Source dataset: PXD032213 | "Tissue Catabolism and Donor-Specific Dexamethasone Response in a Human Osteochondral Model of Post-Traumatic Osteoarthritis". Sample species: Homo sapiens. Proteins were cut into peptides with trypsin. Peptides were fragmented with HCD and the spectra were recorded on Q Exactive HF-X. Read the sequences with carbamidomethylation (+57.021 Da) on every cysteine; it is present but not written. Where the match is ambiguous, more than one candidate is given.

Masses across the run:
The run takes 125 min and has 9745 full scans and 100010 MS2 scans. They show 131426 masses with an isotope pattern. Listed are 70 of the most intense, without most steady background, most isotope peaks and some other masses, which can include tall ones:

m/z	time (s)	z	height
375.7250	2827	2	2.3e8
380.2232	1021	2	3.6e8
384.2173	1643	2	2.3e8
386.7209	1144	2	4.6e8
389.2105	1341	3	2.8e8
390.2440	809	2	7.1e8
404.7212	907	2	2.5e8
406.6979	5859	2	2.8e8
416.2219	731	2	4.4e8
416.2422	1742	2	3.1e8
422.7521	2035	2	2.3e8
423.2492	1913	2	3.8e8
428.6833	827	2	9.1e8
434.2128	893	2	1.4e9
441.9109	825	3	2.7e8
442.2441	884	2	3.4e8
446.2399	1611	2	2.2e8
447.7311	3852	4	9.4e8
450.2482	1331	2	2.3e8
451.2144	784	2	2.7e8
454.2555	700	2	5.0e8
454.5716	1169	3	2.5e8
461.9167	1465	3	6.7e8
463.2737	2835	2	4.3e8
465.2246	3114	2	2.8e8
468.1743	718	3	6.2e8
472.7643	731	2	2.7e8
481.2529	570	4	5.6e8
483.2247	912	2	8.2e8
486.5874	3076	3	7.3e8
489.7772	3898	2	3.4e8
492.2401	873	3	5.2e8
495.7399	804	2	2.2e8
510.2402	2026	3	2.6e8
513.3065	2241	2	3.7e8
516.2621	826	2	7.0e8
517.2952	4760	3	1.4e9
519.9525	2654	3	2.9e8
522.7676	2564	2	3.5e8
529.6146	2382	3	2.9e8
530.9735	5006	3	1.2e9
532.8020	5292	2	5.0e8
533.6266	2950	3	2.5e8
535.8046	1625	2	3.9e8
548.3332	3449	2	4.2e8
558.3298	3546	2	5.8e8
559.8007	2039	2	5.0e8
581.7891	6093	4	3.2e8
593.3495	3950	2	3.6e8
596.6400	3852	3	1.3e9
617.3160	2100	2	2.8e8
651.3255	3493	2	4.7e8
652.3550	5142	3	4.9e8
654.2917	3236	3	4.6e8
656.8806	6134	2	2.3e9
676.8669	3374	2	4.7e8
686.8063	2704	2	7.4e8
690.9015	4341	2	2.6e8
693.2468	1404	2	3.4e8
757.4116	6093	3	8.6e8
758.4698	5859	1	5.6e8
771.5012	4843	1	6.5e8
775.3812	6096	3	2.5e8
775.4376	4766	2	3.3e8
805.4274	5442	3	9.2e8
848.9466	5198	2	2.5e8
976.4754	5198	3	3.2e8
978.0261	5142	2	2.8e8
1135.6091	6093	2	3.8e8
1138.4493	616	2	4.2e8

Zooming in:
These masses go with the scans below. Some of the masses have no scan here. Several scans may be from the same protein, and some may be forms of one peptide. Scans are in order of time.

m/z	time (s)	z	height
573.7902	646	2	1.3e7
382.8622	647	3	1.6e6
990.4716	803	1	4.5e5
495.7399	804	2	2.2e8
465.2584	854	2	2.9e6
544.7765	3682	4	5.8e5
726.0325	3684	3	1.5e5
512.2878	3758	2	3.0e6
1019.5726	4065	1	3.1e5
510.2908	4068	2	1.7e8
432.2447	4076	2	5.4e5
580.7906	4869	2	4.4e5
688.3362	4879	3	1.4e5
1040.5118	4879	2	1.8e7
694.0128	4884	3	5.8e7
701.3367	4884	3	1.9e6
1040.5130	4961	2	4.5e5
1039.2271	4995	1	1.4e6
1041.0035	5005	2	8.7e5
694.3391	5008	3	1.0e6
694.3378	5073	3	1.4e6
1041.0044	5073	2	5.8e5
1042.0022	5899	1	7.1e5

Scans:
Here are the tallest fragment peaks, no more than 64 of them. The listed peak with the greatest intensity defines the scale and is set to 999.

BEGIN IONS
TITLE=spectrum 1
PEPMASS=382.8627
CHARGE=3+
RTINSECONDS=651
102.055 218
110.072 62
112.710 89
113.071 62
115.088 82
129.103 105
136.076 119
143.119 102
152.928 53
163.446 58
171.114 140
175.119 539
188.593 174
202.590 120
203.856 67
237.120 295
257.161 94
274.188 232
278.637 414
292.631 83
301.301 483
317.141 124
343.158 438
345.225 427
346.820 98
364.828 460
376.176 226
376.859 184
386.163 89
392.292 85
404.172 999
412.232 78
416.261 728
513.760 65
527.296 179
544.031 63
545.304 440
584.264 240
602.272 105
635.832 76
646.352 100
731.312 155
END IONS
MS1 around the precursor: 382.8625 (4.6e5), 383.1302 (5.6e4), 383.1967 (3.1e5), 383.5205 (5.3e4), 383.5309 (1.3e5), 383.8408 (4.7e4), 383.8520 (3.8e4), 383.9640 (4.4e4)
Suggested sequence: RCSPTEAAVR
Confidence: 0.99
Peaks accounted for: 102.06 (imm(E)), 143.12 (internal AV-CO), 171.11 (internal AV), 175.12 (y1), 202.59 (b3²⁺), 257.16 (y2-NH3), 274.19 (y2), 292.63 (b5-H2O²⁺), 317.14 (b2), 345.23 (y3), 376.18 (a3), 376.86 (parent-H2O³⁺), 386.16 (b3-H2O), 404.17 (b3), 416.26 (y4), 527.30 (y5-H2O), 545.30 (y5), 584.26 (b5-H2O), 602.27 (b5), 646.35 (y6), 731.31 (b6)

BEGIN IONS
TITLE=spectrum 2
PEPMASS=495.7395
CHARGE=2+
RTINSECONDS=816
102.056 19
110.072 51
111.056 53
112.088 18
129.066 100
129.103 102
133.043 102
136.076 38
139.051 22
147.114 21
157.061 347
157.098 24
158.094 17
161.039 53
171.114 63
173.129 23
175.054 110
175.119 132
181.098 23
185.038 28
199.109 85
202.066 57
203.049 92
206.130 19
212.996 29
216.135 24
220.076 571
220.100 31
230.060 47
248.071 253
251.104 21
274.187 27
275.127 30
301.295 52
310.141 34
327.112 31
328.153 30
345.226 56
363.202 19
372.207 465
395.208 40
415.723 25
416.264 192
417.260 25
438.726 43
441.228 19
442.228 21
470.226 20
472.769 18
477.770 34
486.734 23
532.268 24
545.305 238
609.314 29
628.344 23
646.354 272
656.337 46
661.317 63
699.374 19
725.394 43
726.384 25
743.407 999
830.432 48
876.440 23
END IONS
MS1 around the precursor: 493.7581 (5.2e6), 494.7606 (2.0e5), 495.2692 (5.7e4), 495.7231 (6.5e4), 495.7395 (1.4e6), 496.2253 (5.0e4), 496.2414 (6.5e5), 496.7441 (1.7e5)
Compared with scan 1, this peptide measures about 156.10 Da lighter. The peaks in common include scan 1's y1, y2, y3, y4, y5 and y6. Moved by the same mass: that scan's b3 to 248.07 (b2 here).
Suggested sequence: CSPTEAAVR
Confidence: 0.99
Peaks accounted for: 102.06 (imm(E)), 112.09 (imm(R-NH3)), 133.04 (a1), 158.09 (y1-NH3), 171.11 (internal AV), 175.12 (y1), 181.10 (internal PT-H2O), 199.11 (internal PT), 220.08 (a2), 230.06 (b2-H2O), 248.07 (b2), 274.19 (y2), 310.14 (internal PTE-H2O), 327.11 (b3-H2O), 328.15 (internal PTE), 345.23 (y3), 363.20 (y7-H2O²⁺), 372.21 (y7²⁺), 415.72 (y8²⁺), 416.26 (y4), 470.23 (internal PTEAA), 486.73 (parent-H2O²⁺), 545.31 (y5), 628.34 (y6-H2O), 646.35 (y6), 725.39 (y7-H2O), 726.38 (y7-NH3), 743.41 (y7), 830.43 (y8)

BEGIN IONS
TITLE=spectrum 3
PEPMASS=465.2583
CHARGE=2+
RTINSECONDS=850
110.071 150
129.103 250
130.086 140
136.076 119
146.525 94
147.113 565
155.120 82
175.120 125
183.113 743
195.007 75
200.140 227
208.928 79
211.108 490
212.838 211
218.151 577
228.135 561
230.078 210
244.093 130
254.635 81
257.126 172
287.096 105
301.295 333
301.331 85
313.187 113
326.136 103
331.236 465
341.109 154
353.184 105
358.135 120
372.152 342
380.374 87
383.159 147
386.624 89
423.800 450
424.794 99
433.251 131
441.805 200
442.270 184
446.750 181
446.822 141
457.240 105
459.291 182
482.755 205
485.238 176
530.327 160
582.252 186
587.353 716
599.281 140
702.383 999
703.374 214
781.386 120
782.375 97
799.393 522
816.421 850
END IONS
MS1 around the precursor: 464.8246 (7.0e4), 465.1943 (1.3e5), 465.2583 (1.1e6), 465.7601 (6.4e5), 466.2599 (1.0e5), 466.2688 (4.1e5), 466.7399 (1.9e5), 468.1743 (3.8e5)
Suggested sequence: LNDGAQIAK
Confidence: 0.99
Peaks accounted for: 129.10 (y1-H2O), 130.09 (y1-NH3), 147.11 (y1), 200.14 (a2), 211.11 (b2-NH3), 218.15 (y2), 228.14 (b2), 230.08 (internal ND), 244.09 (internal DGA), 257.13 (internal GAQ), 313.19 (internal AQI), 326.14 (b3-NH3), 331.24 (y3), 358.14 (internal NDGA), 372.15 (internal DGAQ), 383.16 (b4-NH3), 442.27 (y4-NH3), 459.29 (y4), 530.33 (y5), 582.25 (b6-NH3), 587.35 (y6), 599.28 (b6), 702.38 (y7), 799.39 (y8-NH3), 816.42 (y8)

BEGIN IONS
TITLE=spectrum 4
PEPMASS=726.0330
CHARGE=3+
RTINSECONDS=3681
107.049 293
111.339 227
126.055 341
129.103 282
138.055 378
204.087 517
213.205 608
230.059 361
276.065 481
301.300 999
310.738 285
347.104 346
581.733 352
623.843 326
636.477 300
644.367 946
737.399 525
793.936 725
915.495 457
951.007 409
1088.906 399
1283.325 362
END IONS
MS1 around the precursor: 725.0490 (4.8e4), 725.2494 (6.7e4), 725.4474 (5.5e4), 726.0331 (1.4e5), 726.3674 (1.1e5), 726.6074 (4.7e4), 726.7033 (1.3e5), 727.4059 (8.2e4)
Suggested sequence: CDAGWLADGSVRYPISRPR
Confidence: 0.90
Peaks accounted for: 276.07 (b2), 347.10 (b3), 644.37 (y11²⁺), 737.40 (y13²⁺), 793.94 (y14²⁺), 915.50 (y16²⁺), 951.01 (y17²⁺)

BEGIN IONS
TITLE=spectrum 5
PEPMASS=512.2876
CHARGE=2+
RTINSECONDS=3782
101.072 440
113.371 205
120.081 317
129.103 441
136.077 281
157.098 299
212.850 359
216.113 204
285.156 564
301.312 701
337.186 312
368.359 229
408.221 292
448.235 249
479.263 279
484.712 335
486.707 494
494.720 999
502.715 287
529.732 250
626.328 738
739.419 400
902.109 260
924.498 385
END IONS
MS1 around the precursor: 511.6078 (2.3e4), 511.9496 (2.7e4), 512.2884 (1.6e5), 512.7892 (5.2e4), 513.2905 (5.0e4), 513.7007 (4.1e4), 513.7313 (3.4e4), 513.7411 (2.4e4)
Suggested sequence: VGQIFAAW[Trp->Kynurenin]K
Confidence: 0.85
Runners-up: VGQLFAAW[Trp->Kynurenin]K, probability 0.05
These differ only by I and L, which have the same mass.
Peaks accounted for (best match): 101.07 (imm(Q)), 120.08 (imm(F)), 129.10 (a2), 157.10 (b2), 285.16 (b3), 337.19 (y2), 408.22 (y3), 479.26 (y4), 626.33 (y5), 739.42 (y6), 924.50 (y8)

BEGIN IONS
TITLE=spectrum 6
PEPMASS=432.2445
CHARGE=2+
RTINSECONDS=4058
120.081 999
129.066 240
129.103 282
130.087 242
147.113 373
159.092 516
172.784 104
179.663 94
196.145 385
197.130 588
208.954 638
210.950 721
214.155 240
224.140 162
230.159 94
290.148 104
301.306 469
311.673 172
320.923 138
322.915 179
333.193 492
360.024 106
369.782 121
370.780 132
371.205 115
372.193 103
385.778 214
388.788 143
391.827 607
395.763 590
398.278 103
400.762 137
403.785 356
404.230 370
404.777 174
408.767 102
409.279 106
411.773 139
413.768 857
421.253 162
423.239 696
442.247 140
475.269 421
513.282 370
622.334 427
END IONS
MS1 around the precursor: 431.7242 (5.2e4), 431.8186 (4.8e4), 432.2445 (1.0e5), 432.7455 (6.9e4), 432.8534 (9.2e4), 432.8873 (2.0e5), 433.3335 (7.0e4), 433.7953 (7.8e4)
Suggested sequence: QIFAAWK
Confidence: 0.90
Runners-up: QLFAAWK, probability 0.05
These differ only by I and L, which have the same mass.
Peaks accounted for (best match): 120.08 (imm(F)), 129.10 (y1-H2O), 130.09 (y1-NH3), 147.11 (y1), 159.09 (imm(W)), 214.16 (a2), 224.14 (b2-H2O), 311.67 (y5²⁺), 333.19 (y2), 371.21 (b3-H2O), 372.19 (b3-NH3), 404.23 (y3), 423.24 (parent-H2O²⁺), 442.25 (b4-H2O), 475.27 (y4), 513.28 (b5-H2O), 622.33 (y5)

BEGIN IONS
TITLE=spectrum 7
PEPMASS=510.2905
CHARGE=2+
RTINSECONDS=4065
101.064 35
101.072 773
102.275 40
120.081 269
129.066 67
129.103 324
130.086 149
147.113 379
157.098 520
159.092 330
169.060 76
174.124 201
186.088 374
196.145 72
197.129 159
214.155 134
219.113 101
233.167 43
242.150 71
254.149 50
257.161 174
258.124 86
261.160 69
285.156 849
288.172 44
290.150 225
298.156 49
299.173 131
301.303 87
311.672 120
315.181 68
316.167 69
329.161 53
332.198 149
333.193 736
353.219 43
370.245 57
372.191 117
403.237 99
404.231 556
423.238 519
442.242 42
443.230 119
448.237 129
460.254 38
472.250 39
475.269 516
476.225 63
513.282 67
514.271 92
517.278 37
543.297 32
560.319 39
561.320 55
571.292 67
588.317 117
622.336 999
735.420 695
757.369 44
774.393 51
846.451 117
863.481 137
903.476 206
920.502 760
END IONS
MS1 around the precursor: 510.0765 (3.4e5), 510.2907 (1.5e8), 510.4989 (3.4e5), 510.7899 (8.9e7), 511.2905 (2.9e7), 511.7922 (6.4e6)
Against scan 5, this peptide measures about 3.99 Da lighter. The peaks in common include scan 5's b2 and b3. Moved by the same mass: that scan's y2 to 333.19, y3 to 404.23, y4 to 475.27, y5 to 622.34, y6 to 735.42.
Suggested sequence: VGQIFAAWK
Confidence: 0.85
Runners-up: VGQLFAAWK, probability 0.15
These differ only by I and L, which have the same mass.
Peaks accounted for (best match): 101.07 (imm(Q)), 120.08 (imm(F)), 129.10 (a2), 130.09 (y1-NH3), 147.11 (y1), 157.10 (b2), 159.09 (imm(W)), 186.09 (internal GQ), 214.16 (internal QI-CO), 219.11 (internal FA), 233.17 (internal IF-CO), 242.15 (internal QI), 257.16 (a3), 258.12 (internal AW), 261.16 (internal IF), 285.16 (b3), 290.15 (internal FAA), 299.17 (internal GQI), 311.67 (y5²⁺), 315.18 (y2-H2O), 316.17 (y2-NH3), 329.16 (internal AAW), 332.20 (internal IFA), 333.19 (y2), 403.24 (internal IFAA), 404.23 (y3), 460.25 (internal QIFA), 475.27 (y4), 622.34 (y5), 735.42 (y6), 846.45 (y7-NH3), 863.48 (y7), 903.48 (y8-NH3), 920.50 (y8)

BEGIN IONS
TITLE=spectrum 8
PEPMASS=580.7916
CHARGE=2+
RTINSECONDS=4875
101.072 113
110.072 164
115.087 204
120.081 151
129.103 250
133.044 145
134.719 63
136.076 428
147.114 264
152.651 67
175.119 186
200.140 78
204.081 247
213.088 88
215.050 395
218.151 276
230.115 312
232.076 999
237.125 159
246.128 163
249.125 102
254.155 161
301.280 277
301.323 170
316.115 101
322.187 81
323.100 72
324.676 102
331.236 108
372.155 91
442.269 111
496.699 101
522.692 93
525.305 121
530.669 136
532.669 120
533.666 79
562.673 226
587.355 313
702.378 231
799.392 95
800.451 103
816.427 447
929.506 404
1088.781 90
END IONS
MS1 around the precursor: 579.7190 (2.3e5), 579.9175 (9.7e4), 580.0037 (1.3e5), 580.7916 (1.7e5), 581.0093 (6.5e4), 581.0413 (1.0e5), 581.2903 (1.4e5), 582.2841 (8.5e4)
Compared with scan 3, the neutral mass is about 231.07 Da heavier. Recurring here: that scan's y1, y2, y3, y6, y7 and y8.
Suggested sequence: ACLNDGAQIAK
Confidence: 0.99
Peaks accounted for: 101.07 (imm(Q)), 129.10 (y1-H2O), 133.04 (imm(C(cam))), 147.11 (y1), 200.14 (y2-H2O), 204.08 (a2), 218.15 (y2), 232.08 (b2), 331.24 (y3), 372.16 (internal DGAQ), 442.27 (y4-NH3), 587.36 (y6), 702.38 (y7), 799.39 (y8-NH3), 816.43 (y8), 929.51 (y9)

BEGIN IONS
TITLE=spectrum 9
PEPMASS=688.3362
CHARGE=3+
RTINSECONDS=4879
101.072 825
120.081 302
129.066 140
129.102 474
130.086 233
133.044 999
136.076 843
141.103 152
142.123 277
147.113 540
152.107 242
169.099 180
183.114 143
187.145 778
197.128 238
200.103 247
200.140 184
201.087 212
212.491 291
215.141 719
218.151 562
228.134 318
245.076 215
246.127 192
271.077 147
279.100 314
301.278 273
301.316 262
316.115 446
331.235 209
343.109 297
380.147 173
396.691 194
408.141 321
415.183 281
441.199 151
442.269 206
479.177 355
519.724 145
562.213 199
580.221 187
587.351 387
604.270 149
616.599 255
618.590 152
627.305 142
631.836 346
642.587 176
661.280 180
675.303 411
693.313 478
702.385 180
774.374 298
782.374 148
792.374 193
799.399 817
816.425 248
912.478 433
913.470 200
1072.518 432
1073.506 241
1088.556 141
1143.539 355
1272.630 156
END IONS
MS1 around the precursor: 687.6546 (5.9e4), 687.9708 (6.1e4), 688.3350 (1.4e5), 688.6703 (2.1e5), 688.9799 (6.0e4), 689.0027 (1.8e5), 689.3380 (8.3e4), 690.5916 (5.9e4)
Against scan 8, the neutral mass is about 902.42 Da heavier. Shared peaks include that scan's y1, y2, y3, y6 and y7.
Suggested sequence: LTYDEAVQACLN[Ammonia-loss]DGAQIAK
Confidence: 0.75
Runners-up: other, probability 0.25
Peaks accounted for: 101.07 (imm(Q)), 129.07 (internal GA), 129.10 (y1-H2O), 130.09 (y1-NH3), 133.04 (imm(C(cam))), 136.08 (imm(Y)), 147.11 (y1), 187.15 (a2), 197.13 (b2-H2O), 200.10 (internal QA), 200.14 (y2-H2O), 201.09 (internal EA), 215.14 (b2), 218.15 (y2), 228.13 (internal VQ), 245.08 (internal DE), 279.10 (internal YD), 316.12 (internal DEA), 331.24 (y3), 380.15 (internal TYD), 408.14 (internal YDE), 415.18 (internal DEAV), 442.27 (y4-NH3), 479.18 (internal YDEA), 587.35 (y6), 604.27 (b5-H2O), 627.31 (y12-H2O²⁺), 675.30 (b6-H2O), 693.31 (b6), 702.39 (y7), 774.37 (b7-H2O), 782.37 (y8-NH3), 792.37 (b7), 799.40 (y8), 912.48 (y9), 1072.52 (y10), 1143.54 (y11)

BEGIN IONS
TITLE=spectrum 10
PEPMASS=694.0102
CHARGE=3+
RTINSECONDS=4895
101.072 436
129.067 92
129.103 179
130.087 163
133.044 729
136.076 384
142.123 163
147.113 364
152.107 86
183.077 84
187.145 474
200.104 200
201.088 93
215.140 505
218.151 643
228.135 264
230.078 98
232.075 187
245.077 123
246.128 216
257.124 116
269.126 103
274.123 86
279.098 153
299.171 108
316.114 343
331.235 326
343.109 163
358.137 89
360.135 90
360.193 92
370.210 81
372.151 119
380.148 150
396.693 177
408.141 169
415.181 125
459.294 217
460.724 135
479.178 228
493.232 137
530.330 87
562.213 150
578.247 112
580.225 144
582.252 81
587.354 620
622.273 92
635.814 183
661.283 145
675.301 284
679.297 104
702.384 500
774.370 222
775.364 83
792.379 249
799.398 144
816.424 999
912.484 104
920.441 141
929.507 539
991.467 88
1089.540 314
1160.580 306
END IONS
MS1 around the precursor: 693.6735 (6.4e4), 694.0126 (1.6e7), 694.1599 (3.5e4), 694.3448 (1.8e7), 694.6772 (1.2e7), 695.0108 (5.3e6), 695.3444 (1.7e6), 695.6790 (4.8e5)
Compared with scan 8, the neutral mass is about 919.44 Da heavier. Recurring here: that scan's y1, y2, y3, y6, y7, y8 and y9.
Suggested sequence: LTYDEAVQACLNDGAQIAK
Confidence: 0.99
Peaks accounted for: 101.07 (imm(Q)), 129.07 (internal GA), 129.10 (y1-H2O), 130.09 (y1-NH3), 133.04 (imm(C(cam))), 136.08 (imm(Y)), 147.11 (y1), 183.08 (internal EA-H2O), 187.15 (a2), 200.10 (internal QA), 201.09 (internal EA), 215.14 (b2), 218.15 (y2), 228.14 (internal VQ), 230.08 (internal ND), 232.08 (internal AC), 245.08 (internal DE), 246.13 (internal CL-CO), 257.12 (internal GAQ), 274.12 (internal CL), 279.10 (internal YD), 299.17 (internal AVQ), 316.11 (internal DEA), 331.24 (y3), 358.14 (internal NDGA), 360.14 (internal QAC), 360.19 (b3-H2O), 370.21 (internal AVQA), 372.15 (internal DGAQ), 380.15 (internal TYD), 408.14 (internal YDE), 415.18 (internal DEAV), 459.29 (y4), 479.18 (internal YDEA), 493.23 (b4), 530.33 (y5), 587.35 (y6), 622.27 (b5), 635.81 (y12-H2O²⁺), 675.30 (b6-H2O), 702.38 (y7), 774.37 (b7-H2O), 792.38 (b7), 799.40 (y8-NH3), 816.42 (y8), 912.48 (y9-NH3), 920.44 (b8), 929.51 (y9), 1089.54 (y10), 1160.58 (y11)

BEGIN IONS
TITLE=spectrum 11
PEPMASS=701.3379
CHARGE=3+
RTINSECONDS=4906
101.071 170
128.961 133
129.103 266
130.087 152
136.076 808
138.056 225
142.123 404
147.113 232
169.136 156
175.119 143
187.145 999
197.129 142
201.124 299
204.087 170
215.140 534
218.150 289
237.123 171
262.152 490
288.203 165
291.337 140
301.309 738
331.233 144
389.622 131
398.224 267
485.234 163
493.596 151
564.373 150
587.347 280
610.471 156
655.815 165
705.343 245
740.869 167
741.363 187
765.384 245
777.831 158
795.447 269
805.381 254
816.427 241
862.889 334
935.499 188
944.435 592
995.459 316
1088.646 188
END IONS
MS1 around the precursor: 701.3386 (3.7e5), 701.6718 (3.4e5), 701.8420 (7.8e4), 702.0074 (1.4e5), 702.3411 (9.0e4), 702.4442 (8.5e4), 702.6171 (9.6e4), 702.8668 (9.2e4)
Relative to scan 10, this peptide measures about 21.98 Da heavier. The peaks in common include that scan's b2, y1, y2, y3 and y6.
Suggested sequence: LTYDEAVQACLNDGAQIAK with a sodium ion in place of a proton (+21.982 Da); the site is not settled
Confidence: 0.90
Peaks accounted for: 101.07 (imm(Q)), 129.10 (y1-H2O), 130.09 (y1-NH3), 136.08 (imm(Y)), 147.11 (y1), 187.15 (a2), 197.13 (b2-H2O), 201.12 (y2-NH3), 215.14 (b2), 218.15 (y2), 331.23 (y3), 587.35 (y6), 655.82 (y12²⁺), 705.34 (y13²⁺), 740.87 (y14²⁺), 805.38 (y15²⁺), 862.89 (y16²⁺), 944.44 (y17²⁺)

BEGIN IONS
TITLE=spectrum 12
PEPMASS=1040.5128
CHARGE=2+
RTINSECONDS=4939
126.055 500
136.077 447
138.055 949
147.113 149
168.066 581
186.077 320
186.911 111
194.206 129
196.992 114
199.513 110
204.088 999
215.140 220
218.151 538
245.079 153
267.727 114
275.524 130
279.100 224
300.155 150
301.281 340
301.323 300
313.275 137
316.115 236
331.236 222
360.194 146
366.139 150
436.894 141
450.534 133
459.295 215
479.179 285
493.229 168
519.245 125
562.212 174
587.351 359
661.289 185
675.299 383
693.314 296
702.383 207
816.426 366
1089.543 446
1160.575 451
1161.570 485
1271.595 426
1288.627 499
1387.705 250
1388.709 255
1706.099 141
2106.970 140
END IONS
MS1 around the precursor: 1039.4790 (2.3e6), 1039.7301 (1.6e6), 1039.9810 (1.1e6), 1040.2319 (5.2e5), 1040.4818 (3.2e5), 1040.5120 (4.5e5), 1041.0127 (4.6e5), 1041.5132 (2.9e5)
The same neutral mass as scan 10, at another charge. The peaks in common include scan 10's y2, y3, y4, y6, y7, y8, y10 and y11.
Suggested sequence: LTYDEAVQACLNDGAQIAK
Confidence: 0.99
Peaks accounted for: 136.08 (imm(Y)), 147.11 (y1), 215.14 (b2), 218.15 (y2), 245.08 (internal DE), 279.10 (internal YD), 300.16 (internal EAV), 316.12 (internal DEA), 331.24 (y3), 360.19 (b3-H2O), 459.30 (y4), 479.18 (internal YDEA), 493.23 (b4), 587.35 (y6), 675.30 (b6-H2O), 693.31 (b6), 702.38 (y7), 816.43 (y8), 1089.54 (y10), 1160.58 (y11), 1161.57 (y11 M+1), 1271.60 (y12-NH3), 1288.63 (y12), 1387.71 (y13), 1388.71 (y13 M+1)

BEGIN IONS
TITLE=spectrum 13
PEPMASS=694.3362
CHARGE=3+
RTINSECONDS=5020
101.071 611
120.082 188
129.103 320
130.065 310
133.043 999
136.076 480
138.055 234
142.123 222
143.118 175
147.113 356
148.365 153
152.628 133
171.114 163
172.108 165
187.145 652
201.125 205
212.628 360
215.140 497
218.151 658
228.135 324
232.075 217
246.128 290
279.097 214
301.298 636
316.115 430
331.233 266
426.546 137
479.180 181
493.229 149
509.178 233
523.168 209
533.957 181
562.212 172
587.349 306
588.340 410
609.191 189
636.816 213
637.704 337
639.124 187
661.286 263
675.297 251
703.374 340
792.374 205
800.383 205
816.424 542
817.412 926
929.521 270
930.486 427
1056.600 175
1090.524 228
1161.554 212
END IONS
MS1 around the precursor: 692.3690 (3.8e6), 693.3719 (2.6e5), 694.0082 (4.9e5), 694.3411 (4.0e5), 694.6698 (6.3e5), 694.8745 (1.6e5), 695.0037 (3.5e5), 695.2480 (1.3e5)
Compared with scan 12, the neutral mass is about 0.98 Da heavier. The peaks in common include that scan's b2, b4, y1, y2 and y3. Moved by the same mass: scan 12's y6 to 588.34, y7 to 703.37, y8 to 817.41, y10 to 1090.52, y11 to 1161.55.
Suggested sequence: LTYDEAVQACLNDGAQ[Deamidated]IAK
Confidence: 0.90
Peaks accounted for: 101.07 (imm(Q)), 129.10 (y1-H2O), 133.04 (imm(C(cam))), 136.08 (imm(Y)), 147.11 (y1), 187.15 (a2), 201.13 (y2-NH3), 215.14 (b2), 218.15 (y2), 316.12 (internal DEA), 331.23 (y3), 479.18 (internal YDEA), 493.23 (b4), 588.34 (y6), 675.30 (b6-H2O), 703.37 (y7), 792.37 (b7), 800.38 (y8-NH3), 817.41 (y8), 930.49 (y9), 1090.52 (y10), 1161.55 (y11)

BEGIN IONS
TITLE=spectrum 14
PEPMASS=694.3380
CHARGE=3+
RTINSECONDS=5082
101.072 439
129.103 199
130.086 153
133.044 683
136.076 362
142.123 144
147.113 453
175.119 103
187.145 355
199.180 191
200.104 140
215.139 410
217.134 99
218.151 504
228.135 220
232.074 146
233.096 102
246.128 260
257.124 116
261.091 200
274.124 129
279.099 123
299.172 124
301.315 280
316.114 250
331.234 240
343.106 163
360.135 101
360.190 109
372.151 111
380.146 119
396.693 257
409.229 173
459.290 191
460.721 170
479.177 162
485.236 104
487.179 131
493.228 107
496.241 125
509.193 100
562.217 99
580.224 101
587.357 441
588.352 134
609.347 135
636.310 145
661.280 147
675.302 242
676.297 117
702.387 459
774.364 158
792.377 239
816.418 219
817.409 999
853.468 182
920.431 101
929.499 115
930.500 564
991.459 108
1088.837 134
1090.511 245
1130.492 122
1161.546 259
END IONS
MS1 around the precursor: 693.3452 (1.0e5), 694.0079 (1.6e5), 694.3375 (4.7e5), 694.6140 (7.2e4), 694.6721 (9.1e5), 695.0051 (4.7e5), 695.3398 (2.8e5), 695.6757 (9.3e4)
Same precursor as scan 13. A modification may sit on another residue here, which would move the fragments between the two sites. Recurring here: that scan's b7, y1, y2, y3, y8, y9, y10 and y11.
Suggested sequence: LTYDEAVQACLN[Deamidated]DGAQIAK
Confidence: 0.98
Peaks accounted for: 101.07 (imm(Q)), 129.10 (y1-H2O), 130.09 (y1-NH3), 133.04 (imm(C(cam))), 136.08 (imm(Y)), 147.11 (y1), 187.15 (a2), 200.10 (internal QA), 215.14 (b2), 218.15 (y2), 228.14 (internal VQ), 232.07 (internal AC), 246.13 (internal CL-CO), 257.12 (internal GAQ), 274.12 (internal CL), 279.10 (internal YD), 299.17 (internal AVQ), 316.11 (internal DEA), 331.23 (y3), 360.14 (internal QAC), 360.19 (b3-H2O), 372.15 (internal DGAQ), 380.15 (internal TYD), 459.29 (y4), 479.18 (internal YDEA), 493.23 (b4), 587.36 (y6), 636.31 (y12-H2O²⁺), 675.30 (b6-H2O), 702.39 (y7), 774.36 (b7-H2O), 792.38 (b7), 817.41 (y8), 920.43 (b8), 930.50 (y9), 991.46 (b9), 1090.51 (y10), 1161.55 (y11)

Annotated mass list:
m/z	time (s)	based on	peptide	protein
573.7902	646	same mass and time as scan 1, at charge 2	RCSPTEAAVR	HAPLN1
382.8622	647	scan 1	RCSPTEAAVR	HAPLN1
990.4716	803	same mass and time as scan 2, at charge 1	CSPTEAAVR	HAPLN1
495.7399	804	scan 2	CSPTEAAVR	HAPLN1
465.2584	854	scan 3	LNDGAQIAK	HAPLN1
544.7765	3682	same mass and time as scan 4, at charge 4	CDAGWLADGSVRYPISRPR	HAPLN1
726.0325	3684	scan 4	CDAGWLADGSVRYPISRPR	HAPLN1
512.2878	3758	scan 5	VGQIFAAW[Trp->Kynurenin]K	HAPLN1 (or a close relative)
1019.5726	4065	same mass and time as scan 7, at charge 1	VGQIFAAWK	HAPLN1 (or a close relative)
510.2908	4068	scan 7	VGQIFAAWK	HAPLN1 (or a close relative)
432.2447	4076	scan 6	QIFAAWK	HAPLN1 (or a close relative)
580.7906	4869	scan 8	ACLNDGAQIAK	HAPLN1
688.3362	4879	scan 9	LTYDEAVQACLN[Ammonia-loss]DGAQIAK (uncertain)	HAPLN1, if the peptide is right
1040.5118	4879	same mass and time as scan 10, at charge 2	LTYDEAVQACLNDGAQIAK	HAPLN1
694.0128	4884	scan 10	LTYDEAVQACLNDGAQIAK	HAPLN1
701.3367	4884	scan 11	LTYDEAVQACLNDGAQIAK with a sodium ion in place of a proton (+21.982 Da); the site is not settled	HAPLN1
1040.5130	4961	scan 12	LTYDEAVQACLNDGAQIAK	HAPLN1
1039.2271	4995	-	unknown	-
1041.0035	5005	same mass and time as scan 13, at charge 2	LTYDEAVQACLNDGAQ[Deamidated]IAK	HAPLN1
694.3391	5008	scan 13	LTYDEAVQACLNDGAQ[Deamidated]IAK	HAPLN1
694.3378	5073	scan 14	LTYDEAVQACLN[Deamidated]DGAQIAK	HAPLN1
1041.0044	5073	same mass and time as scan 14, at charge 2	LTYDEAVQACLN[Deamidated]DGAQIAK	HAPLN1
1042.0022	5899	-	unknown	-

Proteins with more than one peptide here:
- Scans 1, 2, 3, 4, 5, 6, 7, 8, 10, 11, 12, 13 and 14: 8 peptides of Hyaluronan and proteoglycan link protein 1 (HAPLN1, P10915). These scans cover residues 270-297, 304-322 and 324-333 of its 354 residues. 2 of the peptides could also come from a close relative. Scan 9 may belong here too.